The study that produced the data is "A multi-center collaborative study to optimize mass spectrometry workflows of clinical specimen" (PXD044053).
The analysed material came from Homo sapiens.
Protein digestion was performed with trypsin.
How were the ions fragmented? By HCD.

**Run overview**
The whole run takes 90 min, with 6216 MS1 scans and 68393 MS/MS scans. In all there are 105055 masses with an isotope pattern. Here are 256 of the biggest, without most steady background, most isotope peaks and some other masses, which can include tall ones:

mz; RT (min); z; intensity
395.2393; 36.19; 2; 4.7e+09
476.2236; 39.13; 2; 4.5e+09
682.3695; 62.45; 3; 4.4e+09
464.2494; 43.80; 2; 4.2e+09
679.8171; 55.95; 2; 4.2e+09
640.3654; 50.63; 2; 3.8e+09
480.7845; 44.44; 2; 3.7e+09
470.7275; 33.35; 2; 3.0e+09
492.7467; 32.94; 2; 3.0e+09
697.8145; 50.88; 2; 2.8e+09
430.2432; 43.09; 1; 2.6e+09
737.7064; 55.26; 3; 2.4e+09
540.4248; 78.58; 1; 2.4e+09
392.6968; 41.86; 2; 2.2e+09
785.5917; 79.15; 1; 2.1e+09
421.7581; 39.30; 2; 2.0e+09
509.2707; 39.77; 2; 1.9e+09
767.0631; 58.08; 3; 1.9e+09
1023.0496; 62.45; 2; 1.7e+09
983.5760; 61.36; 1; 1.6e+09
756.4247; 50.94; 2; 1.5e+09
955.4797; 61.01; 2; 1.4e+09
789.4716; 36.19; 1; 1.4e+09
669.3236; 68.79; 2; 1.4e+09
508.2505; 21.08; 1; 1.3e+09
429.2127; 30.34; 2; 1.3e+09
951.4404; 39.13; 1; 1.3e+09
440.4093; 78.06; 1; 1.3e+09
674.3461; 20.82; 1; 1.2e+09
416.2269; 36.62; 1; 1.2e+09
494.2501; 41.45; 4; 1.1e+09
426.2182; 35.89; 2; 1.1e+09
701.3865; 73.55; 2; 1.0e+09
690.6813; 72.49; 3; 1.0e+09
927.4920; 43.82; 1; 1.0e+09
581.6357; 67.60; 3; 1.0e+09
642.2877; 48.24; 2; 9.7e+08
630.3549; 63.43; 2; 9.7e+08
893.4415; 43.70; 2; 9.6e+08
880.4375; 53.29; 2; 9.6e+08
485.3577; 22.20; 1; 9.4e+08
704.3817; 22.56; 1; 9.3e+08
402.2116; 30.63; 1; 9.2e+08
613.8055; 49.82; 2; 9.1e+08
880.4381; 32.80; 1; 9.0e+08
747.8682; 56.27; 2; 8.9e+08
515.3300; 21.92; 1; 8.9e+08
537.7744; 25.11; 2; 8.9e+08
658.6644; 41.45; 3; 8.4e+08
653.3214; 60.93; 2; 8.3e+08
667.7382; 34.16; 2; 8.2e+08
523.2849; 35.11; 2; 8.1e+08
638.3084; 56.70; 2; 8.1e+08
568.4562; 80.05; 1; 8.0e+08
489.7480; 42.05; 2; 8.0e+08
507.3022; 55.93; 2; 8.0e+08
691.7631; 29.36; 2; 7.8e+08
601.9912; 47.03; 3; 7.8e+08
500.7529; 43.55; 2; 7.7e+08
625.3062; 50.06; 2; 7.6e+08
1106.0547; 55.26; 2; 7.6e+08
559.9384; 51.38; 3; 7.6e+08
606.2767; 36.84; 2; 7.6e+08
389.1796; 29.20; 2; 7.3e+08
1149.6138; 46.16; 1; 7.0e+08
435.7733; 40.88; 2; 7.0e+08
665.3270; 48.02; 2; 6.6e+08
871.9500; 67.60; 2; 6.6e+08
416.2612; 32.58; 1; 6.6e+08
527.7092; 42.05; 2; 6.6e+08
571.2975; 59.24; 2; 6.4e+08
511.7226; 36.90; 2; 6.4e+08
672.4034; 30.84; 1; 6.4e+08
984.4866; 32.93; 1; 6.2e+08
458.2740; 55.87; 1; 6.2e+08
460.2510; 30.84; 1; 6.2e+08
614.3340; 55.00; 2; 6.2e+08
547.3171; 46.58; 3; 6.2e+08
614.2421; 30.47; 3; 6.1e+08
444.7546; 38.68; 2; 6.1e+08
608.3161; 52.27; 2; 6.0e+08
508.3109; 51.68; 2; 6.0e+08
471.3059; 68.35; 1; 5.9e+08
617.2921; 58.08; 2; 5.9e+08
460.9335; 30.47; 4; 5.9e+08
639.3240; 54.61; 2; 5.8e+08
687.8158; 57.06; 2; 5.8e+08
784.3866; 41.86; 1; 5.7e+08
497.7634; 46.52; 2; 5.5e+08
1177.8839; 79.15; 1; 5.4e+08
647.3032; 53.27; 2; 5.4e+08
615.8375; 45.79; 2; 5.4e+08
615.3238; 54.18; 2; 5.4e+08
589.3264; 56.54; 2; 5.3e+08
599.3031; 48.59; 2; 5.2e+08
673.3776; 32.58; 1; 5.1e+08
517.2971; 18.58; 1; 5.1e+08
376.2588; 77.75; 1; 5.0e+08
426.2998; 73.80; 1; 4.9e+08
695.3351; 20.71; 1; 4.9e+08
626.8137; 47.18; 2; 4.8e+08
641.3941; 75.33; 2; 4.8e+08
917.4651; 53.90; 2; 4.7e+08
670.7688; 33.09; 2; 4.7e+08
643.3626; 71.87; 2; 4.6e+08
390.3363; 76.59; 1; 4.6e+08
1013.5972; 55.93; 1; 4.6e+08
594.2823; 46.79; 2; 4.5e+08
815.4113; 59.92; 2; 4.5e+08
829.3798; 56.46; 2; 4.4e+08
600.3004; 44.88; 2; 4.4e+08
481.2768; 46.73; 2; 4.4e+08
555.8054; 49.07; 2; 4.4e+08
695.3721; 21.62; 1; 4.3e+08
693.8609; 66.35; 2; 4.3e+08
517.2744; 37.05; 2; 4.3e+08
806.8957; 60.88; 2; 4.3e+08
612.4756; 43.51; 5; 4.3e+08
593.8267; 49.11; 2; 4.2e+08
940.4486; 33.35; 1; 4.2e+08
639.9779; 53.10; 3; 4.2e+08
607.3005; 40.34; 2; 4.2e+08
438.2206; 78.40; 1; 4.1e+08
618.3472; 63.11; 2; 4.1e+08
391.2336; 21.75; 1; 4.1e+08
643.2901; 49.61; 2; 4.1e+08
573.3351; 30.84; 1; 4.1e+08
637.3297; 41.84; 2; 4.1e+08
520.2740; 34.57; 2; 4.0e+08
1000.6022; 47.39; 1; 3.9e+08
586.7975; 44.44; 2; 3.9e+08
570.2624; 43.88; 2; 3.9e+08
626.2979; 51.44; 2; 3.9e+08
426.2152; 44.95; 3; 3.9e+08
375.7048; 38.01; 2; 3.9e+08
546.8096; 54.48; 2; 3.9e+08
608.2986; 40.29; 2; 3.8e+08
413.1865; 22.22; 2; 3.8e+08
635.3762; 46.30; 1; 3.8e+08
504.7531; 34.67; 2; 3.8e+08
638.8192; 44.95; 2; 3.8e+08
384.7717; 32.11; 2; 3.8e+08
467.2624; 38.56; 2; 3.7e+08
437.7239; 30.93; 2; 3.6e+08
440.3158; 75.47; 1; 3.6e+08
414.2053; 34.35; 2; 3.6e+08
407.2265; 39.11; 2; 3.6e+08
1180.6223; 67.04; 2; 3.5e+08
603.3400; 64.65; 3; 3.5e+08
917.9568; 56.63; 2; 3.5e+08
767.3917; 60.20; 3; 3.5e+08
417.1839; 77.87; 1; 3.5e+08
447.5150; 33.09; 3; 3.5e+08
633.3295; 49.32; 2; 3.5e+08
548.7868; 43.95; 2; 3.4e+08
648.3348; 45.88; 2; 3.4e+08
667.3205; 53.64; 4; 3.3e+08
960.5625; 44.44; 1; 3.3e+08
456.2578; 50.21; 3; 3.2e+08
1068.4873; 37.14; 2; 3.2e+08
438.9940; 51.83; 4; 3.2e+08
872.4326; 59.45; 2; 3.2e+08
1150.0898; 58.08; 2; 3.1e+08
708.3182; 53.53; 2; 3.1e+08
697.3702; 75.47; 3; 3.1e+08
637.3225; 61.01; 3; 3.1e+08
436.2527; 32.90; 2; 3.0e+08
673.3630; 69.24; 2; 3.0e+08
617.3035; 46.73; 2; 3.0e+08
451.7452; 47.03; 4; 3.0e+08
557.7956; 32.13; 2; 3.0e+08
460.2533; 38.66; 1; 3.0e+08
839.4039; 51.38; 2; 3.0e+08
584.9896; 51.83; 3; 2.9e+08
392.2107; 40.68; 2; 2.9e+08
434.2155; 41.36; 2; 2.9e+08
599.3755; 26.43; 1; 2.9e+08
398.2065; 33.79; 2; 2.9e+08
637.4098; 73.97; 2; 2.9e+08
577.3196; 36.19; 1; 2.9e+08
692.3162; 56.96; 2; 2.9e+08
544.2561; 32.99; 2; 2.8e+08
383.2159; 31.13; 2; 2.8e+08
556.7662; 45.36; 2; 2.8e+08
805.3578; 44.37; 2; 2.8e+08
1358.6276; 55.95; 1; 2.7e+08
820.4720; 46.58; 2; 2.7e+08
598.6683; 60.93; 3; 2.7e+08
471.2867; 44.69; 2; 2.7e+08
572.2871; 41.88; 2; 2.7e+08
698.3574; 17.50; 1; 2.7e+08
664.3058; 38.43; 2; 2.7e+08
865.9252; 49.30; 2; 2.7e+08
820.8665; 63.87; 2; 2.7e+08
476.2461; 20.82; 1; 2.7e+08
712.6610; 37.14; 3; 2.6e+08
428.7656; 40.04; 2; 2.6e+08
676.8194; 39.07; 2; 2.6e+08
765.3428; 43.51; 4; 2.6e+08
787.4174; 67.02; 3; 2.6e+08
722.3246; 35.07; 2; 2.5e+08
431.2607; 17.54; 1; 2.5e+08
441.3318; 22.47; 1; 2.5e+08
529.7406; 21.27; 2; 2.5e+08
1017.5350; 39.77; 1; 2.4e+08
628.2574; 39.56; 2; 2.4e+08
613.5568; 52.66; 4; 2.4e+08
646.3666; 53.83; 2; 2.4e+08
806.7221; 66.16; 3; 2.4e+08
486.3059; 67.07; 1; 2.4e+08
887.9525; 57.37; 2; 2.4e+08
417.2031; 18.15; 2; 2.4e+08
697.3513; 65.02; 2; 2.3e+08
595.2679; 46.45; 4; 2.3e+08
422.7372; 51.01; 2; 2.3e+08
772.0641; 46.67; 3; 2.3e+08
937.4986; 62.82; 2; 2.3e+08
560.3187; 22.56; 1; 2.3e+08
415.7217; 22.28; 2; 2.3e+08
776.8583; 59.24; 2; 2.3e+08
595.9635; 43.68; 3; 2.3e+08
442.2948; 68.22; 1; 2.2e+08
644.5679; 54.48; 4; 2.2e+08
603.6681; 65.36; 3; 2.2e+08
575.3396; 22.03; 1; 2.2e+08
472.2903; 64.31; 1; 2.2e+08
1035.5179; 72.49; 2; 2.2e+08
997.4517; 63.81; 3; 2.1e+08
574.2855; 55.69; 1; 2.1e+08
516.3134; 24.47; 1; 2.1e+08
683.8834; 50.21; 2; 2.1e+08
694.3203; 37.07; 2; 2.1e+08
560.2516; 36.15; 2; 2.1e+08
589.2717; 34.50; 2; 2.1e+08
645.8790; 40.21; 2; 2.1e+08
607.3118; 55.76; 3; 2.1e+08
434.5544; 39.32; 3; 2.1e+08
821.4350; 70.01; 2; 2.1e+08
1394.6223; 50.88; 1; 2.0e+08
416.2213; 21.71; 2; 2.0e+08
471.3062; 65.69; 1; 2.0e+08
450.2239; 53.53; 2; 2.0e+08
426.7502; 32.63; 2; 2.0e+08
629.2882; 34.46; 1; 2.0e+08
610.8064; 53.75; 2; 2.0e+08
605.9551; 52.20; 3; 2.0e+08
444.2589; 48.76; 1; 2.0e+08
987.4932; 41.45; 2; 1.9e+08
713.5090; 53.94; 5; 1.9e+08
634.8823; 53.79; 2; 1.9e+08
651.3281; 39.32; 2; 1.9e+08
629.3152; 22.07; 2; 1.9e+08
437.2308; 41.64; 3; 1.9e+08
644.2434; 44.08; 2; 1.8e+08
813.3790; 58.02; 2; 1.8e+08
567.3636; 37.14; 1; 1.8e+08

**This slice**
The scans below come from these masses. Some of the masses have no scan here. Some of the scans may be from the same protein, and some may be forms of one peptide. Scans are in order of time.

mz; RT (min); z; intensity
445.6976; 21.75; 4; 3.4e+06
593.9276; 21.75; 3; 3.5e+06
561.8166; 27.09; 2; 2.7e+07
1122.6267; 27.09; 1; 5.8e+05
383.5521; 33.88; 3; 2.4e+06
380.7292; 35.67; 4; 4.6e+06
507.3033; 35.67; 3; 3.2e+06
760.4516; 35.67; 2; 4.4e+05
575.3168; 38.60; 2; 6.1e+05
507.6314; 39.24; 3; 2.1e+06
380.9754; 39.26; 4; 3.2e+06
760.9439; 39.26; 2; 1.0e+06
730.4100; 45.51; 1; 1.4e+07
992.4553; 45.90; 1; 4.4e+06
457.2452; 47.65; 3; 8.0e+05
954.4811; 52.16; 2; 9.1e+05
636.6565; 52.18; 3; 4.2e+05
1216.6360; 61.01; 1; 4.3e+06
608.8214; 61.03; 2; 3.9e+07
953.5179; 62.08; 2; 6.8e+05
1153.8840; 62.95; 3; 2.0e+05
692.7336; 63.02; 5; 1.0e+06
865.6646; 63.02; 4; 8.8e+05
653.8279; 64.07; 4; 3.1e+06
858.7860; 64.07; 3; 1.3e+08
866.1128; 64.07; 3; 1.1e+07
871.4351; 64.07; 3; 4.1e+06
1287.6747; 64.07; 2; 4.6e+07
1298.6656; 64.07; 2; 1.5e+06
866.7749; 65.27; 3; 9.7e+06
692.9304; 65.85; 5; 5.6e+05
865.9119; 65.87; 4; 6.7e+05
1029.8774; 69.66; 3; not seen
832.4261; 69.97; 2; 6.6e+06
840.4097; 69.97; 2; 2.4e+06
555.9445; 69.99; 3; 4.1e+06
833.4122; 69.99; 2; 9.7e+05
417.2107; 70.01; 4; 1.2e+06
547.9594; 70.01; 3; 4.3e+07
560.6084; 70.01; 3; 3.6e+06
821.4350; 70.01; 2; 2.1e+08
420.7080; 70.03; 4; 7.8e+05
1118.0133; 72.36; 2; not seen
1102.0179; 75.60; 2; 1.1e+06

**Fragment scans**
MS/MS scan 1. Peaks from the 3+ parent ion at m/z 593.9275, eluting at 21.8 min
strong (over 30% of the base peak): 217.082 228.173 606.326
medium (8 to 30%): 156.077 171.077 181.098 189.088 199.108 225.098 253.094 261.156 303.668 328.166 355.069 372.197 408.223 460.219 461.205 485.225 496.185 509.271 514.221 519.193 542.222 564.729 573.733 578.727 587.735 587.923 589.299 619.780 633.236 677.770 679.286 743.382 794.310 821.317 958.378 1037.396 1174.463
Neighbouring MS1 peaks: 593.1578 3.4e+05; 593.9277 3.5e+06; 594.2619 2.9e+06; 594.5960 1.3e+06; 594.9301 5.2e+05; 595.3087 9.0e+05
Fragment ions:
261.16 y2 +NK
408.22 y3 +F
509.27 y4 +T
606.33 y5 +P
303.67 y5^2+
743.38 y6 +H
372.20 y6^2+
619.78 y10^2+
217.08 b2 +TD
542.22 b5 +TSH
679.29 b6 +H
794.31 b7 +D
1037.40 b9 +QD
519.19 b9^2+
1174.46 b10 +H
587.74 b10^2+
589.30 y5-17
485.23 y8-17^2+
578.73 b10-18^2+
677.77 b12-18^2+
189.09 a2
587.92 prec-18^3+
181.10 internal PT-18
199.11 internal PT
225.10 internal SH
253.09 internal HD
460.22 internal PTFN
Best hit: TDTSHHDQDHPTFNK (prob. 99%)
Protein: Alpha-1-antitrypsin (SERPINA1, P01009)

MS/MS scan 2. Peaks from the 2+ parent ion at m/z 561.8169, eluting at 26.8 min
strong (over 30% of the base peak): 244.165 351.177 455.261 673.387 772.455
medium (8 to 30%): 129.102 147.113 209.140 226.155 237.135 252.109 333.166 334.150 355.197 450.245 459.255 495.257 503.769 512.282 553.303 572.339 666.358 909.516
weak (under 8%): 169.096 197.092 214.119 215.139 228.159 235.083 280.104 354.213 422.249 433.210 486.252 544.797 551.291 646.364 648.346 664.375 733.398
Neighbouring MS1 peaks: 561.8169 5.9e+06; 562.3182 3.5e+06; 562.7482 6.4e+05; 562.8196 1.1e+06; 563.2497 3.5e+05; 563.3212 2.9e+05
Fragment ions:
147.11 y1 +K
244.17 y2 +P
459.26 y4 +SQ
572.34 y5 +L
673.39 y6 +T
772.46 y7 +V
909.52 y8 +H
455.26 y8^2+
512.28 y9^2+ +N
214.12 b2 +VN
351.18 b3 +H
450.25 b4 +V
551.29 b5 +T
664.38 b6 +L
129.10 y1-18
226.16 y2-18
354.21 y3-18
355.20 y3-17
503.77 y9-17^2+
197.09 b2-17
333.17 b3-18
334.15 b3-17
646.36 b6-18
733.40 b7-18
422.25 a4
553.30 prec-17^2+
209.14 internal HV-28
215.14 internal TL
237.14 internal HV
252.11 internal NH
Best hit: VNHVTLSQPK (prob. 99%)
Protein: Beta-2-microglobulin (B2M, P61769)

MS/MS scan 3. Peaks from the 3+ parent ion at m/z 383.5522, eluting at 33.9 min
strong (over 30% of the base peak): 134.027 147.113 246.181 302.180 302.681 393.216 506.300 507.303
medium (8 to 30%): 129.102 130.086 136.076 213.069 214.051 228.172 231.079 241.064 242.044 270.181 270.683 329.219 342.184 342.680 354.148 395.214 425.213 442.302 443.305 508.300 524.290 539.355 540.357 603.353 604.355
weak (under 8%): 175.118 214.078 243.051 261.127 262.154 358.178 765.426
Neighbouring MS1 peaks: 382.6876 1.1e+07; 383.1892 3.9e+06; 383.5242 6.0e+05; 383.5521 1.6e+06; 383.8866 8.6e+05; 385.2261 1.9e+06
Fragment ions:
175.12 y1 +R
262.15 y2 +S
425.21 y3 +Y
524.29 y4 +V
765.43 y6 +IQ
136.08 imm. Y
Best hit: TPK(cam)IQVYSR (prob. 35%)
Protein: Beta-2-microglobulin (B2M, P61769), if the peptide is right

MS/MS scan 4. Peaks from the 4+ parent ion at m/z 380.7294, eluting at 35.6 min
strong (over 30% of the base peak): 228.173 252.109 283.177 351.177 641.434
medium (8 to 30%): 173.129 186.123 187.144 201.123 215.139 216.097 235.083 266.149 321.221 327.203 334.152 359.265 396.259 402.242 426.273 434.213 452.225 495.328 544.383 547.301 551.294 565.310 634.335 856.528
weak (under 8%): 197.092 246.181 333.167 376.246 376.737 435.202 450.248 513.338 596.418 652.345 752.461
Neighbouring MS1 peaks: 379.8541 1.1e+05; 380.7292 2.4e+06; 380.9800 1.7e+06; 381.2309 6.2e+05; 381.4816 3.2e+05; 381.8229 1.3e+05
Compared with scan 2, this peptide measures about 397.27 Da heavier. The peaks in common include scan 2's b3, b4 and b5. Shifted by that mass: scan 2's y1 to 544.38 (y4 here), y2 to 641.43 (y5 here), y4 to 856.53 (y7 here).
Fragment ions:
246.18 y2 +VK
359.27 y3 +I
544.38 y4 +K(cam)
641.43 y5 +P
321.22 y5^2+
856.53 y7 +SQ
351.18 b3 +VNH
450.25 b4 +V
551.29 b5 +T
228.17 y2-18
752.46 y6-17
376.74 y6-17^2+
197.09 b2-17
333.17 b3-18
334.15 b3-17
186.12 a2
173.13 internal VT-28
187.14 internal TL-28
201.12 internal VT
215.14 internal TL
216.10 internal SQ
252.11 internal NH
283.18 internal PK(cam)
396.26 internal PK(cam)I
452.23 internal NHVT
495.33 internal PK(cam)IV
Best hit: VNHVTLSQPK(cam)IVK (prob. 90%)
Protein: Beta-2-microglobulin (B2M, P61769)

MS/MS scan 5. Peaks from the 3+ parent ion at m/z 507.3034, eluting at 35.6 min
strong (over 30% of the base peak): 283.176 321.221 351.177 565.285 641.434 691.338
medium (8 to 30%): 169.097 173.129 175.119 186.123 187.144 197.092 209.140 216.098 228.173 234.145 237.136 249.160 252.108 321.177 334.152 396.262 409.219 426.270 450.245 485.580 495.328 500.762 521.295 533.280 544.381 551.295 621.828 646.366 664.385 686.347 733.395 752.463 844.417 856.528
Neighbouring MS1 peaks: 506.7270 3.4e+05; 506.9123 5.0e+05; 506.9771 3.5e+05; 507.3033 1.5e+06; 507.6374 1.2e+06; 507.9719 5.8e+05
The same neutral mass as scan 4, in a different charge state and at about the same time. The peaks in common include scan 4's b3, b4, b5, y4, y5, y5^2+ and y7.
Fragment ions:
544.38 y4
641.43 y5 +P
321.22 y5^2+
856.53 y7 +SQ
351.18 b3 +VNH
450.25 b4 +V
551.30 b5 +T
664.39 b6 +L
228.17 y2-18
752.46 y6-17
197.09 b2-17
334.15 b3-17
533.28 b5-18
646.37 b6-18
733.40 b7-18
186.12 a2
209.14 internal HV-28
216.10 internal SQ
237.14 internal HV
252.11 internal NH
283.18 internal PK(cam)
396.26 internal PK(cam)I
495.33 internal PK(cam)IV
Best hit: VNHVTLSQPK(cam)IVK (prob. 60%); alternatively VNHVTLSQPKIVK(cam) (prob. 10%)
The doubt is over which residue is modified.
Protein: Beta-2-microglobulin (B2M, P61769), if the peptide is right

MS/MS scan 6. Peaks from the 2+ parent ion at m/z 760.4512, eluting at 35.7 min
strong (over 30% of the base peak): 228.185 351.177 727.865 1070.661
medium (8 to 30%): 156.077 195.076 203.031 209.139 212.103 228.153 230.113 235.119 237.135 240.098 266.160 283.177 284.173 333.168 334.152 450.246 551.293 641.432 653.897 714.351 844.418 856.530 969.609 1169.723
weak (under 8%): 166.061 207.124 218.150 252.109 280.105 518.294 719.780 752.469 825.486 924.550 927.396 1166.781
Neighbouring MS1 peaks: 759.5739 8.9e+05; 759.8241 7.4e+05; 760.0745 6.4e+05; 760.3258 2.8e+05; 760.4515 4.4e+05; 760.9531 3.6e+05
Same neutral mass as scan 4, in a different charge state and at about the same time. Shared peaks include that scan's b3, b4, b5, y5 and y7.
Fragment ions:
641.43 y5
856.53 y7 +SQ
969.61 y8 +L
1070.66 y9 +T
1169.72 y10 +V
653.90 y11^2+ +H
351.18 b3 +VNH
450.25 b4 +V
551.29 b5 +T
752.47 y6-17
333.17 b3-18
334.15 b3-17
Best hit: VNHVTLSQPK(cam)IVK (prob. 65%)
Protein: Beta-2-microglobulin (B2M, P61769), if the peptide is right

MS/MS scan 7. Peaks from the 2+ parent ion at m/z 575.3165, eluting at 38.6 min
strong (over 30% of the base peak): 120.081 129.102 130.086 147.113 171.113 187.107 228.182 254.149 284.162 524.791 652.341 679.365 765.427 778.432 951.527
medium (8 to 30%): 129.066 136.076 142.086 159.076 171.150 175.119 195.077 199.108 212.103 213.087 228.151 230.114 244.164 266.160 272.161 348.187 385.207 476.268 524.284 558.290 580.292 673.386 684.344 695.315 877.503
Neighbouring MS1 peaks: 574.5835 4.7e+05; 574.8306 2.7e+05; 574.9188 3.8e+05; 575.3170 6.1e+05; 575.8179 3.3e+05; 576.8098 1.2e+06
Fragment ions:
175.12 y1 +R
524.28 y4 +VYS
652.34 y5 +Q
765.43 y6 +I
951.53 y7 +K(cm)
476.27 y7^2+
524.79 y8^2+ +P
199.11 b2 +TP
385.21 b3 +K(cm)
171.11 a2
136.08 imm. Y
Best hit: TPK(cm)IQVYSR (prob. 75%)
Protein: Beta-2-microglobulin (B2M, P61769), if the peptide is right

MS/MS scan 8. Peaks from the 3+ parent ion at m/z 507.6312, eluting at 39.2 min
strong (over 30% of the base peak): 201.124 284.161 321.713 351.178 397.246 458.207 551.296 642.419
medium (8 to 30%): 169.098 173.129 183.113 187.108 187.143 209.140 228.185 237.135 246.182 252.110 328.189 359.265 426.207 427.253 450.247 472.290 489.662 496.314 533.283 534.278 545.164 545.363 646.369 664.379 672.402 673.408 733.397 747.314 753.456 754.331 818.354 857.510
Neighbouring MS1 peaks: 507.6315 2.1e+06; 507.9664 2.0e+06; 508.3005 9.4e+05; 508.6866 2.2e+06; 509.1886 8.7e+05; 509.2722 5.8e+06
Relative to scan 4, this peptide measures about 0.98 Da heavier. Recurring here: scan 4's b3, b4, b5, y2 and y3. Moved by the same mass, divided by the ion's charge: that scan's y4 to 545.36, y5 to 642.42, y5^2+ to 321.71, y7 to 857.51.
Fragment ions:
246.18 y2 +VK
359.27 y3 +I
545.36 y4 +K(cm)
642.42 y5 +P
321.71 y5^2+
857.51 y7 +SQ
351.18 b3 +VNH
450.25 b4 +V
551.30 b5 +T
664.38 b6 +L
753.46 y6-17
533.28 b5-18
646.37 b6-18
733.40 b7-18
173.13 internal VT-28
183.11 internal VT-18
201.12 internal VT
209.14 internal HV-28
237.14 internal HV
252.11 internal NH
284.16 internal PK(cm)
397.25 internal PK(cm)I
496.31 internal PK(cm)IV
Best hit: VNHVTLSQPK(cm)IVK (prob. 75%)
Protein: Beta-2-microglobulin (B2M, P61769), if the peptide is right

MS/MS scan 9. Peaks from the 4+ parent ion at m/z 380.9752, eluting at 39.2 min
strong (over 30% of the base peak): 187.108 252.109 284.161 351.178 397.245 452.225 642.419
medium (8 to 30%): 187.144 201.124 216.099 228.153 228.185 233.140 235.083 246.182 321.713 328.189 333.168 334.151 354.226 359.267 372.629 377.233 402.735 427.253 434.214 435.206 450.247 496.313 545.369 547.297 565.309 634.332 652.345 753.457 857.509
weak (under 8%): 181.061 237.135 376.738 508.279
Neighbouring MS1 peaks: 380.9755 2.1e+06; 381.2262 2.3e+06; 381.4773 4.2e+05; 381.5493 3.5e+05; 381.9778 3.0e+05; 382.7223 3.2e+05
Compared with scan 4, the neutral mass is about 0.98 Da heavier. Shared peaks include scan 4's b3, b4, y2 and y3. Shifted by that mass, divided by the ion's charge: scan 4's y4 to 545.37, y5 to 642.42, y5^2+ to 321.71, y7 to 857.51.
Fragment ions:
246.18 y2 +VK
359.27 y3 +I
545.37 y4 +K(cm)
642.42 y5 +P
321.71 y5^2+
857.51 y7 +SQ
351.18 b3 +VNH
450.25 b4 +V
753.46 y6-17
377.23 y6-17^2+
333.17 b3-18
334.15 b3-17
397.25 internal PK(cm)I
452.23 internal NHVT
496.31 internal PK(cm)IV
Best hit: VNHVTLSQPK(cm)IVK (prob. 75%)
Protein: Beta-2-microglobulin (B2M, P61769), if the peptide is right

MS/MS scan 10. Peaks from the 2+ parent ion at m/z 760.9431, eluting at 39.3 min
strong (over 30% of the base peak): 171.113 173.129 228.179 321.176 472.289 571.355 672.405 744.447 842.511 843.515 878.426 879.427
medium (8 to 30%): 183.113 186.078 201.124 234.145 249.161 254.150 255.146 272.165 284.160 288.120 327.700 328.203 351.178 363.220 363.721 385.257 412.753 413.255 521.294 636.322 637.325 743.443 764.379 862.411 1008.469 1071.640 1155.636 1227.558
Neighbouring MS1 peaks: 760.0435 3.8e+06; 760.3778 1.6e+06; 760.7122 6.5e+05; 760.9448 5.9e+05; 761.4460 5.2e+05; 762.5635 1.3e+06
Fragment ions: none made
Best hit: no reliable match

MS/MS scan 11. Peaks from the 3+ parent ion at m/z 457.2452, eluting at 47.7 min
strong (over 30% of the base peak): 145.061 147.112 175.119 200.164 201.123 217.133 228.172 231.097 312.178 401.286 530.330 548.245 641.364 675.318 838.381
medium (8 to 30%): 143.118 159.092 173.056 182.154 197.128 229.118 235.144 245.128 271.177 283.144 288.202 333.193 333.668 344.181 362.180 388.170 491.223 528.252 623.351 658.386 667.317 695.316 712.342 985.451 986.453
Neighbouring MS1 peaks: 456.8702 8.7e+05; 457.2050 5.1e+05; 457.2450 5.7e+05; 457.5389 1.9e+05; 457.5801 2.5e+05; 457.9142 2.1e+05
Fragment ions:
175.12 y1 +R
288.20 y2 +L
401.29 y3 +L
530.33 y4 +E
658.39 y5 +Q
712.34 b6
271.18 y2-17
641.36 y5-17
362.18 b3-17
491.22 b4-17
548.25 b5-17
695.32 b6-17
Best hit: QIHEGFQELLR (prob. 99%)
Protein: Alpha-1-antitrypsin (SERPINA1, P01009)

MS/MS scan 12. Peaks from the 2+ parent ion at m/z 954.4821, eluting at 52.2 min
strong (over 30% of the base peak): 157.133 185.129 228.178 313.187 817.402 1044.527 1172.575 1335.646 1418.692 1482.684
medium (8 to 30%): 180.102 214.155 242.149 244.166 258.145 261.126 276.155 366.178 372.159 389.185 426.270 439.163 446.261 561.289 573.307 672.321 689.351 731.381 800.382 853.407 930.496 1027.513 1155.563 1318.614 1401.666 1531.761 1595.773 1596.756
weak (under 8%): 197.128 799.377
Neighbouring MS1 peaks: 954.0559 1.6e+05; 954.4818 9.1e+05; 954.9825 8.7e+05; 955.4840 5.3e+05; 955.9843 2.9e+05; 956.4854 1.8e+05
Fragment ions:
276.16 y2 +EK
446.26 y4 +GL
561.29 y5 +D
689.35 y6 +Q
817.40 y7 +Q
930.50 y8 +L
1044.53 y9 +N
1172.58 y10 +Q
1335.65 y11 +Y
1482.68 y12 +M(ox)
1595.77 y13 +I
185.13 b2 +AI
313.19 b3 +Q
426.27 b4 +I
573.31 b5 +M(ox)
258.15 y2-18
672.32 y6-17
800.38 y7-17
1027.51 y9-17
1155.56 y10-17
1318.61 y11-17
1418.69 y12-64
853.41 y14-18^2+
157.13 a2
214.16 internal IQ-28
242.15 internal IQ
261.13 internal IM(ox)
389.19 internal QIM(ox)
439.16 internal M(ox)YQ
Best hit: AIQIM(ox)YQNLQQDGLEK (prob. 99%)
Protein: Carboxypeptidase Q (CPQ, Q9Y646)

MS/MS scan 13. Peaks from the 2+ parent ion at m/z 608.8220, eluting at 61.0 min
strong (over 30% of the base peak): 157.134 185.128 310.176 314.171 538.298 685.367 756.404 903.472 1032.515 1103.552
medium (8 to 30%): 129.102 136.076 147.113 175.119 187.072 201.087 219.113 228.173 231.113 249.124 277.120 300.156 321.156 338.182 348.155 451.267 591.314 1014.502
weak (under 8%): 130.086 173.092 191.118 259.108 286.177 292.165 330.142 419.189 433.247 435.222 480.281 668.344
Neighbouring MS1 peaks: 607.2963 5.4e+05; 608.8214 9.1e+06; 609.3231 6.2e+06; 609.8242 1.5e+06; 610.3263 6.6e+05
Fragment ions:
175.12 y1 +R
338.18 y2 +Y
451.27 y3 +L
538.30 y4 +S
685.37 y5 +F
756.40 y6 +A
903.47 y7 +F
1032.52 y8 +E
1103.55 y9 +A
185.13 b2 +LA
314.17 b3 +E
321.16 y2-17
668.34 y5-17
1014.50 y8-18
157.13 a2
286.18 a3
173.09 internal AE-28
191.12 internal FA-28
201.09 internal AE
219.11 internal FA
249.12 internal EF-28
259.11 internal EF-18
277.12 internal EF
330.14 internal AEF-18
348.16 internal AEF
419.19 internal AEFA
136.08 imm. Y
Best hit: LAEFAFSLYR (prob. 99%)
Protein: Alpha-1-antitrypsin (SERPINA1, P01009)

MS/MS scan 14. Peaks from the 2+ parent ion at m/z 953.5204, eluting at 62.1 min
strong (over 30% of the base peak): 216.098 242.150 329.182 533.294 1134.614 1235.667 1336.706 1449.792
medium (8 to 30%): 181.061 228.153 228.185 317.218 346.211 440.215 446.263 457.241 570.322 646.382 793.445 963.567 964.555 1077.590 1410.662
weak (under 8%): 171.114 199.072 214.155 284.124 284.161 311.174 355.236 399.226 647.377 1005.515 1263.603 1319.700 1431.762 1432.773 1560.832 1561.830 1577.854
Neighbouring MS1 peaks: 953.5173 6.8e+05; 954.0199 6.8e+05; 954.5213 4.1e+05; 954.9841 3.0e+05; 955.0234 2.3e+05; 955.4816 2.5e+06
Fragment ions:
317.22 y3 +GLK
446.26 y4 +E
533.29 y5 +S
646.38 y6 +L
793.45 y7 +F
1077.59 y10 +NGL
1134.61 y11 +G
1235.67 y12 +T
1336.71 y13 +T
1449.79 y14 +L
1577.85 y15 +Q
216.10 b2 +SQ
329.18 b3 +L
457.24 b4 +Q
570.32 b5 +L
1319.70 y13-17
1432.77 y14-17
1560.83 y15-17
199.07 b2-17
311.17 b3-18
440.22 b4-17
171.11 internal GL
214.16 internal QL-28
242.15 internal QL
355.24 internal LQL
1561.83 y15-17 isotope
Best hit: SQLQLTTGNGLFLSEGLK (prob. 99%)
Protein: Alpha-1-antitrypsin (SERPINA1, P01009)

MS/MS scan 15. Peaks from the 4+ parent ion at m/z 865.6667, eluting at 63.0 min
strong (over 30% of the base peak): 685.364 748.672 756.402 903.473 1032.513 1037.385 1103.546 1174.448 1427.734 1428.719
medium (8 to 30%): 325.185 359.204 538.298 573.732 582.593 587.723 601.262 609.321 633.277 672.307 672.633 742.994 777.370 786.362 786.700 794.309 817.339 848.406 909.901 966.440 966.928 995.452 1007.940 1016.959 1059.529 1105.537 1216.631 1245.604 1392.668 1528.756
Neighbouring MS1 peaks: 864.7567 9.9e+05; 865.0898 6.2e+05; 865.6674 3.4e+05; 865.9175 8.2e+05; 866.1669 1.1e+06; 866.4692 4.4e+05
Relative to scan 1, this peptide measures about 1679.88 Da heavier. Recurring here: that scan's b7, b9, b10 and b10^2+.
Fragment ions:
538.30 y4
685.36 y5 +F
756.40 y6 +A
903.47 y7 +F
1032.51 y8 +E
1103.55 y9 +A
1216.63 y10 +L
1427.73 y12 +PN
1528.76 y13 +T
794.31 b7
1037.39 b9 +QD
1174.45 b10 +H
587.72 b10^2+
817.34 b14^2+
909.90 b15^2+ +K(cam)
966.44 b16^2+ +I
1016.96 b17^2+ +T
748.67 b19^3+ +PN
786.36 b20^3+ +L
1007.94 b17-18^2+
325.19 internal PNL
786.70 b20^3+ isotope
Best hit: TDTSHHDQDHPTFNK(cam)ITPNLAEFAFSLYR (prob. 85%)
Protein: Alpha-1-antitrypsin (SERPINA1, P01009)

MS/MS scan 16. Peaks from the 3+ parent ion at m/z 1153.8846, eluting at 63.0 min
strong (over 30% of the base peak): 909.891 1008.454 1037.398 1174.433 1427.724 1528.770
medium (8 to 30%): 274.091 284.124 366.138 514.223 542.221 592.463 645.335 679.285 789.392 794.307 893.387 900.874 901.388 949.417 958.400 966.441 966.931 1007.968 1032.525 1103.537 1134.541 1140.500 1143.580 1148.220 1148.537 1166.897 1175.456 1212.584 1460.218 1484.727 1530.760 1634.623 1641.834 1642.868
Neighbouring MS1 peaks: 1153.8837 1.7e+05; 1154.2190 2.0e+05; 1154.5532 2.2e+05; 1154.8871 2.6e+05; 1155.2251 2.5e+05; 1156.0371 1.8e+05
Fragment ions:
1032.53 y8
1103.54 y9 +A
1427.72 y12 +PNL
1528.77 y13 +T
1641.83 y14 +I
1143.58 y19^2+
542.22 b5
679.29 b6 +H
794.31 b7 +D
1037.40 b9 +QD
1174.43 b10 +H
909.89 b15^2+
966.44 b16^2+ +I
900.87 b15-18^2+
901.39 b15-17^2+
1007.97 b17-18^2+
1008.45 b17-17^2+
514.22 a5
1148.22 prec-17^3+
645.34 internal PTFNK(cam)
Best hit: TDTSHHDQDHPTFNK(cam)ITPNLAEFAFSLYR (prob. 35%)
Protein: Alpha-1-antitrypsin (SERPINA1, P01009), if the peptide is right

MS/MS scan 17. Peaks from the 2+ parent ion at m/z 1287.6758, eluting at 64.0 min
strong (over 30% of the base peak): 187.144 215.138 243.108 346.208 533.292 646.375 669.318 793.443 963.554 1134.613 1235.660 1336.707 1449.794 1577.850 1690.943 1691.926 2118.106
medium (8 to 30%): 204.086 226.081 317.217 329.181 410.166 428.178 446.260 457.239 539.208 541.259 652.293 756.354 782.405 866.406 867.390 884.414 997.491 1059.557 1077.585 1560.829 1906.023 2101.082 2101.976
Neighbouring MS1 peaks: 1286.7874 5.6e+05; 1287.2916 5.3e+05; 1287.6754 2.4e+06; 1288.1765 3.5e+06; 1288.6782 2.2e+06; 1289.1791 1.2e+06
Compared with scan 14, this peptide measures about 668.31 Da heavier. Recurring here: that scan's y6, y7, y10, y11, y12, y13, y14 and y15. Shifted by that mass: scan 14's b2 to 884.41 (b8 here), b3 to 997.49 (b9 here).
Fragment ions:
317.22 y3 +GLK
446.26 y4 +E
533.29 y5 +S
646.38 y6 +L
793.44 y7 +F
963.55 y9 +GL
1077.59 y10 +N
1134.61 y11 +G
1235.66 y12 +T
1336.71 y13 +T
1449.79 y14 +L
1577.85 y15 +Q
1690.94 y16 +L
1906.02 y18 +SQ
2118.11 y20 +PD
1059.56 y20^2+
215.14 b2 +TL
329.18 b3 +N
457.24 b4 +Q
669.32 b6 +PD
756.35 b7 +S
884.41 b8 +Q
997.49 b9 +L
1560.83 y15-17
2101.08 y20-17
652.29 b6-17
866.41 b8-18
867.39 b8-17
187.14 a2
243.11 internal NQ
428.18 internal QPDS
541.26 internal PDSQL
Best hit: TLNQPDSQLQLTTGNGLFLSEGLK (prob. 99%)
Protein: Alpha-1-antitrypsin (SERPINA1, P01009)

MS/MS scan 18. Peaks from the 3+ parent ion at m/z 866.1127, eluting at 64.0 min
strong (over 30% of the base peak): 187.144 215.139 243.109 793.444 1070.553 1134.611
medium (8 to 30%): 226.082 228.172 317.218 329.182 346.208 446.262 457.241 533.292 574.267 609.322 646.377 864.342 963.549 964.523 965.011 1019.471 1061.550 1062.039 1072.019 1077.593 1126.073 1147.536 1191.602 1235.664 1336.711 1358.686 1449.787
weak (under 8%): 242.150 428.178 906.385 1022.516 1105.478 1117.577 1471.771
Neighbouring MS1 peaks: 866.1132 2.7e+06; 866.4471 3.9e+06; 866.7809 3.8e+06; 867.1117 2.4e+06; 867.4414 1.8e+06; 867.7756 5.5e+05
Compared with scan 17, the neutral mass is about 21.98 Da heavier. Recurring here: that scan's y6, y7, y9, y10, y11, y12, y13 and y14. Moved by the same mass, divided by the ion's charge: scan 17's b8 to 906.39, b9 to 1019.47, y20^2+ to 1070.55.
Fragment ions:
317.22 y3 +GLK
446.26 y4 +E
533.29 y5 +S
646.38 y6 +L
793.44 y7 +F
963.55 y9 +GL
1077.59 y10 +N
1134.61 y11 +G
1235.66 y12 +T
1336.71 y13 +T
1449.79 y14 +L
1070.55 y20^2+
1191.60 y22^2+ +NQ
215.14 b2 +TL
329.18 b3 +N
457.24 b4 +Q
906.39 b8
1019.47 b9 +L
1147.54 b10 +Q
1061.55 y20-18^2+
1062.04 y20-17^2+
1126.07 y21-17^2+
187.14 a2
242.15 internal QL
243.11 internal NQ
Best hit: TLNQPDSQLQLTTGNGLFLSEGLK + a sodium ion in place of a proton (+21.982 Da) (site open) (prob. 90%)
Protein: Alpha-1-antitrypsin (SERPINA1, P01009)

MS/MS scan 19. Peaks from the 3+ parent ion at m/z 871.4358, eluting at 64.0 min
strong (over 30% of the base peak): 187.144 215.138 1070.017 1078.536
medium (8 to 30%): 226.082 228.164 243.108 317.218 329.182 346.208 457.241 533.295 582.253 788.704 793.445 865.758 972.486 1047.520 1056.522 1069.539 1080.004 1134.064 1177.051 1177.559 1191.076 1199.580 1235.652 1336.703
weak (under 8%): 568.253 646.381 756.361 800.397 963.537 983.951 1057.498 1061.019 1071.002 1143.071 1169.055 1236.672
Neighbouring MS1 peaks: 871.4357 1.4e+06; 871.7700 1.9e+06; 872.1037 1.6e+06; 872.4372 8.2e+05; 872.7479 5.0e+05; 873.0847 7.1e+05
Fragment ions: none made
Best hit: no reliable match

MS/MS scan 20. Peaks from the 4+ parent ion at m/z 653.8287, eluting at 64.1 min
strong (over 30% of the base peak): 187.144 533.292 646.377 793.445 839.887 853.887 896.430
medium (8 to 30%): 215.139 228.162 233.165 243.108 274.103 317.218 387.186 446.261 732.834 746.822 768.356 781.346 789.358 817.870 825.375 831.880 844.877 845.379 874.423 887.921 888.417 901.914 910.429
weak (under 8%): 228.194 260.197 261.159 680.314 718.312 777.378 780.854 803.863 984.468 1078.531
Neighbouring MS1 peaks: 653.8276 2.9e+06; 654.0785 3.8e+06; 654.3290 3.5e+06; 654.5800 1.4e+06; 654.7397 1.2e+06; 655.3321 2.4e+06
Fragment ions:
260.20 y2 +LK
317.22 y3 +G
446.26 y4 +E
533.29 y5 +S
646.38 y6 +L
793.45 y7 +F
1078.53 y20^2+
215.14 b2 +TL
187.14 a2
233.17 internal LF-28
243.11 internal NQ
261.16 internal LF
274.10 internal SEG
387.19 internal LSEG
Best hit: TLNQPDSQLQLTTGNGLFLSEGLK, carrying a calcium ion in place of two protons (+37.947 Da) at an undetermined site (prob. 40%)
Protein: Alpha-1-antitrypsin (SERPINA1, P01009), if the peptide is right

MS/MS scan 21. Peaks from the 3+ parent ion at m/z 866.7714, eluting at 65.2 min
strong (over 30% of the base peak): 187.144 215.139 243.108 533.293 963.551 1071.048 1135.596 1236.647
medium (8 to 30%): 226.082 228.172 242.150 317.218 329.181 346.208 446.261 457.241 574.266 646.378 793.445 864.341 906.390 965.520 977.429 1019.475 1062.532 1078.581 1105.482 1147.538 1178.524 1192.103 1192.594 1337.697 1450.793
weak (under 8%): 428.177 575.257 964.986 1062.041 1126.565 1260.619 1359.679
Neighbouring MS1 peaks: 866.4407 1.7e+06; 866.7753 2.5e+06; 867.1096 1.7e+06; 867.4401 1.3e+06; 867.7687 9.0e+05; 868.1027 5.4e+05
Fragment ions:
317.22 y3 +GLK
446.26 y4 +E
533.29 y5 +S
646.38 y6 +L
793.45 y7 +F
963.55 y9 +GL
1192.59 y22^2+
215.14 b2 +TL
329.18 b3 +N
457.24 b4 +Q
1062.53 y20-18^2+
1126.57 y21-18^2+
187.14 a2
242.15 internal QL
243.11 internal NQ
Best hit: TLNQPDSQLQLTTGNGLFLSEGLK with an aluminium ion in place of three protons (+23.958 Da); the site is not settled (prob. 40%)
Protein: Alpha-1-antitrypsin (SERPINA1, P01009), if the peptide is right

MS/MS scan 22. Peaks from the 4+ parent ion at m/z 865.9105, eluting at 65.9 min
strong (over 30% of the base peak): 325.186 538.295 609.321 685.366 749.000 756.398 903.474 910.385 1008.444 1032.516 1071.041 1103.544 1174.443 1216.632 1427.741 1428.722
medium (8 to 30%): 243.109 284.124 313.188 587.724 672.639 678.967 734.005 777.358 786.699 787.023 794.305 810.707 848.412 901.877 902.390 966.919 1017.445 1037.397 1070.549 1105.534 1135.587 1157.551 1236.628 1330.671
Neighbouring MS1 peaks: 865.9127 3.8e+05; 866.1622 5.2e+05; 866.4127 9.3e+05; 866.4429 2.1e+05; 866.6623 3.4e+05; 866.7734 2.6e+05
Against scan 15, this peptide measures about 0.98 Da heavier. Shared peaks include that scan's y4, y5, y6, y7, y8, y9, y10 and y12. Moved by the same mass, divided by the ion's charge: that scan's b15^2+ to 910.39, b16^2+ to 966.92, b17^2+ to 1017.45, b19^3+ to 749.00, b20^3+ to 786.70.
Fragment ions:
538.30 y4
685.37 y5 +F
756.40 y6 +A
903.47 y7 +F
1032.52 y8 +E
1103.54 y9 +A
1216.63 y10 +L
1330.67 y11 +N
1427.74 y12 +P
794.31 b7
1037.40 b9 +QD
1174.44 b10 +H
587.72 b10^2+
910.39 b15^2+
966.92 b16^2+ +I
1017.45 b17^2+ +T
749.00 b19^3+ +PN
786.70 b20^3+ +L
1135.59 y19-17^2+
901.88 b15-17^2+
1008.44 b17-18^2+
325.19 internal PNL
Best hit: TDTSHHDQDHPTFNK(cm)ITPNLAEFAFSLYR (prob. 70%)
Protein: Alpha-1-antitrypsin (SERPINA1, P01009), if the peptide is right

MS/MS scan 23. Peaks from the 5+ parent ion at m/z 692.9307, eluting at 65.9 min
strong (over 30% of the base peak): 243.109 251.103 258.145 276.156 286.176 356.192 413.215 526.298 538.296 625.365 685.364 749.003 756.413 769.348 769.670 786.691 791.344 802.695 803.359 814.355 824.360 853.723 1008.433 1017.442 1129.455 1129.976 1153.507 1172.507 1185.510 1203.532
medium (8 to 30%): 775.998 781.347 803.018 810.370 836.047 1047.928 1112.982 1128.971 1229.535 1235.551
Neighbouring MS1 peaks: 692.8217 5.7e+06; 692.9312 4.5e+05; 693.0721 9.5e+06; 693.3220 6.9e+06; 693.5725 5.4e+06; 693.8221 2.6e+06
Fragment ions:
538.30 y4
685.36 y5 +F
1017.44 b17^2+
749.00 b19^3+ +PN
786.69 b20^3+ +L
810.37 b21^3+ +A
1008.43 b17-18^2+
Best hit: TDTSHHDQDHPTFNK(cm)ITPNLAEFAFSLYR (prob. 30%)
Protein: Alpha-1-antitrypsin (SERPINA1, P01009), if the peptide is right

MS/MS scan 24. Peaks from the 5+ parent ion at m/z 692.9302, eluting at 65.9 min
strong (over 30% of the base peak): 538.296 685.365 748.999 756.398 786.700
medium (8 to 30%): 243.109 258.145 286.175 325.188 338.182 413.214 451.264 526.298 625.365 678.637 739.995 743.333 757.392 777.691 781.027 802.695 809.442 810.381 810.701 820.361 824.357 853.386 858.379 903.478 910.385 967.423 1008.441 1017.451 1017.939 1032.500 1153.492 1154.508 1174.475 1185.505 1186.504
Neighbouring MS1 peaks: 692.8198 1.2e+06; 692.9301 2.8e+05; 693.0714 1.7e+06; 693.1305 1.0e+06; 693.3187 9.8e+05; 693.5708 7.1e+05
Fragment ions:
338.18 y2 +YR
451.26 y3 +L
538.30 y4 +S
685.37 y5 +F
756.40 y6 +A
903.48 y7 +F
1032.50 y8 +E
910.39 b15^2+
1017.45 b17^2+ +IT
678.64 b17^3+
749.00 b19^3+ +PN
786.70 b20^3+ +L
810.38 b21^3+ +A
853.39 b22^3+ +E
1008.44 b17-18^2+
325.19 internal PNL
Best hit: TDTSHHDQDHPTFNK(cm)ITPNLAEFAFSLYR (prob. 30%)
Protein: Alpha-1-antitrypsin (SERPINA1, P01009), if the peptide is right

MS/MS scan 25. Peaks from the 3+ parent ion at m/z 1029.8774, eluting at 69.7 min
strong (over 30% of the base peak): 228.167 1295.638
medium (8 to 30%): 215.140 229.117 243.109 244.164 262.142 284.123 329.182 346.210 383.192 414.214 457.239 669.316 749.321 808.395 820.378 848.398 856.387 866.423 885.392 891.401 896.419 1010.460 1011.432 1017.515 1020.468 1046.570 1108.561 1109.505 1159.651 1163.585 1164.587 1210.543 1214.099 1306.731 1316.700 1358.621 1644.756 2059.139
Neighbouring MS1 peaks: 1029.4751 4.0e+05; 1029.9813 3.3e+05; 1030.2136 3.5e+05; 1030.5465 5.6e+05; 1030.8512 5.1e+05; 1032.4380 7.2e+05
Fragment ions:
262.14 y2 +DK
1046.57 y9
1159.65 y10 +L
1306.73 y11 +F
215.14 b2 +TL
329.18 b3 +N
457.24 b4 +Q
669.32 b6 +PD
Best hit: TLNQPDSQLQLTTGNGLFLSEGLK(cm)LVDK (prob. 35%)
Protein: Alpha-1-antitrypsin (SERPINA1, P01009), if the peptide is right

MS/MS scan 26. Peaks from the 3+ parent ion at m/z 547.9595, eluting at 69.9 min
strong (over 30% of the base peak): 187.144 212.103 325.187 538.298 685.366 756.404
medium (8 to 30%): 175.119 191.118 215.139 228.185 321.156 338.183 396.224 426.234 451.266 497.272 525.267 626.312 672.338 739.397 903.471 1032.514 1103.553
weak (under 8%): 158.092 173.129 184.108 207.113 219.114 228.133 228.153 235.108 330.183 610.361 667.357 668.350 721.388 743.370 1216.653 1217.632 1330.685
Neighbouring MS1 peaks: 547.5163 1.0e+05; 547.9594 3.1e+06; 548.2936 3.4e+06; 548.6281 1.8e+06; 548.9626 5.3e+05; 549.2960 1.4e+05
Compared with scan 13, this peptide measures about 425.23 Da heavier. Recurring here: that scan's y2, y3, y4, y5, y6, y7, y8 and y9. Moved by the same mass: that scan's b2 to 610.36 (b6 here), b3 to 739.40 (b7 here).
Fragment ions:
175.12 y1 +R
338.18 y2 +Y
451.27 y3 +L
538.30 y4 +S
685.37 y5 +F
756.40 y6 +A
903.47 y7 +F
1032.51 y8 +E
1103.55 y9 +A
1330.69 y11 +NL
215.14 b2 +IT
426.23 b4 +PN
610.36 b6 +LA
739.40 b7 +E
158.09 y1-17
321.16 y2-17
667.36 y5-18
721.39 b7-18
187.14 a2
184.11 internal PN-28
191.12 internal FA-28
207.11 internal FS-28
212.10 internal PN
219.11 internal FA
228.13 internal NL
235.11 internal FS
325.19 internal PNL
396.22 internal PNLA
525.27 internal PNLAE
672.34 internal PNLAEF
Best hit: ITPNLAEFAFSLYR (prob. 99%)
Protein: Alpha-1-antitrypsin (SERPINA1, P01009)

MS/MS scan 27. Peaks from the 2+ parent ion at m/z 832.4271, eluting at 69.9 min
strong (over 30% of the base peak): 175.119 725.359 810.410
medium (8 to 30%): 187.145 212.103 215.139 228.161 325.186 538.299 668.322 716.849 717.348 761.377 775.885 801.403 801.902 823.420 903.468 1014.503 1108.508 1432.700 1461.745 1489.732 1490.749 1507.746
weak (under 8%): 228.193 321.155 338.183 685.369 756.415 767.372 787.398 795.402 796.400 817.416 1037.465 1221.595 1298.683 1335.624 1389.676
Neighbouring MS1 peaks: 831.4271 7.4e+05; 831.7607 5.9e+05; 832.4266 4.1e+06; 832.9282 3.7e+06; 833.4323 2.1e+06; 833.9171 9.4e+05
Compared with scan 26, this peptide measures about 21.98 Da heavier. Shared peaks include that scan's b2, y1, y2, y4, y5 and y7. Moved by the same mass: that scan's b7 to 761.38.
Fragment ions:
175.12 y1 +R
338.18 y2 +Y
538.30 y4 +SL
685.37 y5 +F
903.47 y7 +FA
725.36 y12^2+
775.89 y13^2+ +T
215.14 b2 +IT
761.38 b7
1489.73 b13
321.16 y2-17
1037.47 y8-17
1108.51 y9-17
1221.60 y10-17
1335.62 y11-17
668.32 y11-17^2+
1432.70 y12-17
716.85 y12-17^2+
767.37 y13-17^2+
187.15 a2
1461.75 a13
823.42 prec-18^2+
212.10 internal PN
325.19 internal PNL
717.35 y12-17^2+ isotope
Best hit: ITPNLAEFAFSLYR with a sodium ion in place of a proton (+21.982 Da) (unlocalised) (prob. 90%)
Protein: Alpha-1-antitrypsin (SERPINA1, P01009)

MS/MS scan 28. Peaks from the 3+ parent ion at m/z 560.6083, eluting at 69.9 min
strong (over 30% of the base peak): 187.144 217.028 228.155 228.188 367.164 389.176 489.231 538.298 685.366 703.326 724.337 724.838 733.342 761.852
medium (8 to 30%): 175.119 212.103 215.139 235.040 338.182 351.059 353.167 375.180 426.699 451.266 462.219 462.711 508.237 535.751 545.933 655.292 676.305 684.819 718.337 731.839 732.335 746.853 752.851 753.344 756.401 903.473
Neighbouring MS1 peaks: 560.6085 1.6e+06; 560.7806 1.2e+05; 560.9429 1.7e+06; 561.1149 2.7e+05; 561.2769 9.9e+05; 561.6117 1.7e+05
Compared with scan 26, this peptide measures about 37.95 Da heavier. Recurring here: scan 26's b2, y1, y2, y3, y4, y5, y6 and y7.
Fragment ions:
175.12 y1 +R
338.18 y2 +Y
451.27 y3 +L
538.30 y4 +S
685.37 y5 +F
756.40 y6 +A
903.47 y7 +F
684.82 y11^2+
733.34 y12^2+ +P
489.23 y12^3+
215.14 b2 +IT
676.31 y11-17^2+
724.34 y12-18^2+
187.14 a2
212.10 internal PN
724.84 y12-18^2+ isotope
Best hit: ITPNLAEFAFSLYR with a calcium ion in place of two protons (+37.947 Da) (unlocalised) (prob. 90%)
Protein: Alpha-1-antitrypsin (SERPINA1, P01009)

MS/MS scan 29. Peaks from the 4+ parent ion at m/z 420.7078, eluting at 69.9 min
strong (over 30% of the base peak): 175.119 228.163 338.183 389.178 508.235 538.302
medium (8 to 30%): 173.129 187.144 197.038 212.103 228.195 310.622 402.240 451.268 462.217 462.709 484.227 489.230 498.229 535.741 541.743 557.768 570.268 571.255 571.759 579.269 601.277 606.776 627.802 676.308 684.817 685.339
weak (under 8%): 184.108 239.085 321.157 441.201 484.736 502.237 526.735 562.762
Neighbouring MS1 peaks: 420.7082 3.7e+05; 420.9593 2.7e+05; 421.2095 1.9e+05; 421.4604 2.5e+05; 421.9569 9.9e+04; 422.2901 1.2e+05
Same neutral mass as scan 28, in a different charge state and at about the same time. Shared peaks include scan 28's y1, y2, y3, y4 and y11^2+.
Fragment ions:
175.12 y1 +R
338.18 y2 +Y
451.27 y3 +L
538.30 y4 +S
535.74 y8^2+
571.26 y9^2+ +A
627.80 y10^2+ +L
684.82 y11^2+ +N
321.16 y2-17
526.74 y8-18^2+
676.31 y11-17^2+
187.14 a2
571.76 y9^2+ isotope
Best hit: ITPNLAEFAFSLYR + a calcium ion in place of two protons (+37.947 Da) (site open) (prob. 90%)
Protein: Alpha-1-antitrypsin (SERPINA1, P01009)

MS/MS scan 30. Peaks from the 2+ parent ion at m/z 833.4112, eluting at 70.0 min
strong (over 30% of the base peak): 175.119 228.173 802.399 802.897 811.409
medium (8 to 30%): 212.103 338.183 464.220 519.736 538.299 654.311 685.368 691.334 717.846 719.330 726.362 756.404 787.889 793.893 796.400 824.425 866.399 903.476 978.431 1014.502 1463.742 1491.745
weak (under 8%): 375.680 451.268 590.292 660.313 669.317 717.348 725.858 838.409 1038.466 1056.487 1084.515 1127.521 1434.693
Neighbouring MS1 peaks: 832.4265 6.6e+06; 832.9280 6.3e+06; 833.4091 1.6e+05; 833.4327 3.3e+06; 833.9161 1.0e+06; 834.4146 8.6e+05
Compared with scan 26, this peptide measures about 23.95 Da heavier. Shared peaks include scan 26's y1, y2, y3, y4, y5, y6 and y7. Shifted by that mass: scan 26's y8 to 1056.49, y9 to 1127.52.
Fragment ions:
175.12 y1 +R
338.18 y2 +Y
451.27 y3 +L
538.30 y4 +S
685.37 y5 +F
756.40 y6 +A
903.48 y7 +F
1056.49 y8 +E(al)
1127.52 y9 +A
726.36 y12^2+ +PNL
1038.47 y8-18
519.74 y8-18^2+
669.32 y11-17^2+
717.35 y12-18^2+
717.85 y12-17^2+
Best hit: ITPNLAEFAFSLYR + an aluminium ion in place of three protons (+23.958 Da) (site open) (prob. 90%)
Protein: Alpha-1-antitrypsin (SERPINA1, P01009)

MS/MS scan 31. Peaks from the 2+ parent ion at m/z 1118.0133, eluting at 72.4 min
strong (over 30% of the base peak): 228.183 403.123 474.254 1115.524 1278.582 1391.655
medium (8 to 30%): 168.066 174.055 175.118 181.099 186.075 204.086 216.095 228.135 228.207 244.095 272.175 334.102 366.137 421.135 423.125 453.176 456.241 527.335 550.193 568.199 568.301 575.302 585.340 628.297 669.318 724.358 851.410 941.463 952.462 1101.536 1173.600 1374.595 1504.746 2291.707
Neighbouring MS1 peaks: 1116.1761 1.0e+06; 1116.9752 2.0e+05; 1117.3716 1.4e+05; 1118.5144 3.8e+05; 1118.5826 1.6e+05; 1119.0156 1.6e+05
Fragment ions:
474.25 y4
575.30 y5 +T
851.41 y7 +EF
952.46 y8 +T
1115.52 y9 +Y
1278.58 y10 +Y
1391.66 y11 +L
1504.75 y12 +L
334.10 b2 +DW(diox)
421.14 b3 +S
568.20 b4 +F
456.24 y4-18
403.12 b3-18
550.19 b4-18
453.18 internal W(diox)SF
Best hit: DW(diox)SFYLLYYTEFTPTEK (prob. 90%)
Protein: Beta-2-microglobulin (B2M, P61769)

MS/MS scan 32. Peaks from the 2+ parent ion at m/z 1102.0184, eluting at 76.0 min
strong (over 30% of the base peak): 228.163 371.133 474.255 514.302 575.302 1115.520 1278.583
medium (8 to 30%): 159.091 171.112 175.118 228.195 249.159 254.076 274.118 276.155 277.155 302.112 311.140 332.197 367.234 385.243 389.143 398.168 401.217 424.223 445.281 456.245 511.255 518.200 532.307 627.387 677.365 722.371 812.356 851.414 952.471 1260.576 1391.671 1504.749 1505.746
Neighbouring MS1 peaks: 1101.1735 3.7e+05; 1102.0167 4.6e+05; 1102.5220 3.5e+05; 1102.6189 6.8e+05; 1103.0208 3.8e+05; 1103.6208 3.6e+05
Relative to scan 31, the neutral mass is about 31.99 Da lighter. Recurring here: scan 31's y4, y5, y7, y8, y9, y10, y11 and y12. Moved by the same mass: scan 31's b2 to 302.11, b3 to 389.14.
Fragment ions:
276.16 y2 +EK
474.26 y4 +PT
575.30 y5 +T
722.37 y6 +F
851.41 y7 +E
952.47 y8 +T
1115.52 y9 +Y
1278.58 y10 +Y
1391.67 y11 +L
1504.75 y12 +L
302.11 b2 +DW
389.14 b3 +S
812.36 b6 +FYL
456.25 y4-18
1260.58 y10-18
371.13 b3-18
518.20 b4-18
274.12 a2
249.16 internal YL-28
277.16 internal YL
311.14 internal FY
398.17 internal SFY
424.22 internal FYL
511.26 internal SFYL
159.09 imm. W
1505.75 y12 isotope
Best hit: DWSFYLLYYTEFTPTEK (prob. 99%)
Protein: Beta-2-microglobulin (B2M, P61769)

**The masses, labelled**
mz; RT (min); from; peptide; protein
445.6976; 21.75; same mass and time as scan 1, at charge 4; TDTSHHDQDHPTFNK; SERPINA1
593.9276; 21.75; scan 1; TDTSHHDQDHPTFNK; SERPINA1
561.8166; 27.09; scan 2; VNHVTLSQPK; B2M
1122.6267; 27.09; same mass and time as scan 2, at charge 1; VNHVTLSQPK; B2M
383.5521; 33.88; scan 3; TPK(cam)IQVYSR (only a guess); B2M, if the peptide is right
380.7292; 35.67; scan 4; VNHVTLSQPK(cam)IVK; B2M
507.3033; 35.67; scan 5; VNHVTLSQPK(cam)IVK (uncertain); B2M, if the peptide is right
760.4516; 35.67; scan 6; VNHVTLSQPK(cam)IVK (uncertain); B2M, if the peptide is right
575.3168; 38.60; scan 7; TPK(cm)IQVYSR (uncertain); B2M, if the peptide is right
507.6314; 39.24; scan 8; VNHVTLSQPK(cm)IVK (uncertain); B2M, if the peptide is right
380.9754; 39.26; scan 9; VNHVTLSQPK(cm)IVK (uncertain); B2M, if the peptide is right
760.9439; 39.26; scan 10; unassigned; -
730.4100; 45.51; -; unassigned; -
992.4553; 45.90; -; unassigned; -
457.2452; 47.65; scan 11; QIHEGFQELLR; SERPINA1
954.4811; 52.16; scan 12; AIQIM(ox)YQNLQQDGLEK; CPQ
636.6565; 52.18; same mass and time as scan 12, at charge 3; AIQIM(ox)YQNLQQDGLEK; CPQ
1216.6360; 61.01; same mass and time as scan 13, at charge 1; LAEFAFSLYR; SERPINA1
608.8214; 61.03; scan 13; LAEFAFSLYR; SERPINA1
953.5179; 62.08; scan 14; SQLQLTTGNGLFLSEGLK; SERPINA1
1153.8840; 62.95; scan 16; TDTSHHDQDHPTFNK(cam)ITPNLAEFAFSLYR (only a guess); SERPINA1, if the peptide is right
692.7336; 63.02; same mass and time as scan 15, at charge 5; TDTSHHDQDHPTFNK(cam)ITPNLAEFAFSLYR; SERPINA1
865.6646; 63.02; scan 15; TDTSHHDQDHPTFNK(cam)ITPNLAEFAFSLYR; SERPINA1
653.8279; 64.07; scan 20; TLNQPDSQLQLTTGNGLFLSEGLK plus a calcium ion in place of two protons (+37.947 Da), site not determined (only a guess); SERPINA1, if the peptide is right
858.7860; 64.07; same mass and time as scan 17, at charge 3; TLNQPDSQLQLTTGNGLFLSEGLK; SERPINA1
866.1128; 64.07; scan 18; TLNQPDSQLQLTTGNGLFLSEGLK with a sodium ion in place of a proton (+21.982 Da); the site is not settled; SERPINA1
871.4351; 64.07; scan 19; unassigned; -
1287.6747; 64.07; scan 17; TLNQPDSQLQLTTGNGLFLSEGLK; SERPINA1
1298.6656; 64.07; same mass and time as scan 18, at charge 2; TLNQPDSQLQLTTGNGLFLSEGLK with a sodium ion in place of a proton (+21.982 Da) (unlocalised); SERPINA1
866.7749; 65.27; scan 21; TLNQPDSQLQLTTGNGLFLSEGLK with an aluminium ion in place of three protons (+23.958 Da) (unlocalised) (only a guess); SERPINA1, if the peptide is right
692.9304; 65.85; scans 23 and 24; TDTSHHDQDHPTFNK(cm)ITPNLAEFAFSLYR (only a guess); SERPINA1, if the peptide is right
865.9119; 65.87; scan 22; TDTSHHDQDHPTFNK(cm)ITPNLAEFAFSLYR (uncertain); SERPINA1, if the peptide is right
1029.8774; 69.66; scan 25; TLNQPDSQLQLTTGNGLFLSEGLK(cm)LVDK (only a guess); SERPINA1, if the peptide is right
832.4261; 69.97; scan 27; ITPNLAEFAFSLYR + a sodium ion in place of a proton (+21.982 Da) (site open); SERPINA1
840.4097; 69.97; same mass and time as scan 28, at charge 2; ITPNLAEFAFSLYR with a calcium ion in place of two protons (+37.947 Da); the site is not settled; SERPINA1
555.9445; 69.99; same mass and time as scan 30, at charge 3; ITPNLAEFAFSLYR plus an aluminium ion in place of three protons (+23.958 Da), site not determined; SERPINA1
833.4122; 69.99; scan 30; ITPNLAEFAFSLYR, carrying an aluminium ion in place of three protons (+23.958 Da) at an undetermined site; SERPINA1
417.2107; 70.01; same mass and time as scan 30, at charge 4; ITPNLAEFAFSLYR, carrying an aluminium ion in place of three protons (+23.958 Da) at an undetermined site; SERPINA1
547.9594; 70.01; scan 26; ITPNLAEFAFSLYR; SERPINA1
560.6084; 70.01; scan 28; ITPNLAEFAFSLYR plus a calcium ion in place of two protons (+37.947 Da), site not determined; SERPINA1
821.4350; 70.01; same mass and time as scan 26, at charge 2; ITPNLAEFAFSLYR; SERPINA1
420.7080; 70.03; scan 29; ITPNLAEFAFSLYR plus a calcium ion in place of two protons (+37.947 Da), site not determined; SERPINA1
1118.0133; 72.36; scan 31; DW(diox)SFYLLYYTEFTPTEK; B2M
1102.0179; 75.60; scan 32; DWSFYLLYYTEFTPTEK; B2M

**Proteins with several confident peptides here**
- Scans 1, 11, 13, 14, 15, 17, 18, 26, 27, 28, 29 and 30: 7 peptides of Alpha-1-antitrypsin (SERPINA1, P01009). These scans cover residues 35-63 and 115-149 of its 418 residues. Scans 16, 20, 21, 22, 23, 24 and 25 may belong here too.
- Scans 2, 4, 31 and 32: 3 peptides of Beta-2-microglobulin (B2M, P61769). These scans cover residues 79-95 and 102-114 of its 119 residues. Scans 3, 5, 6, 7, 8 and 9 may belong here too.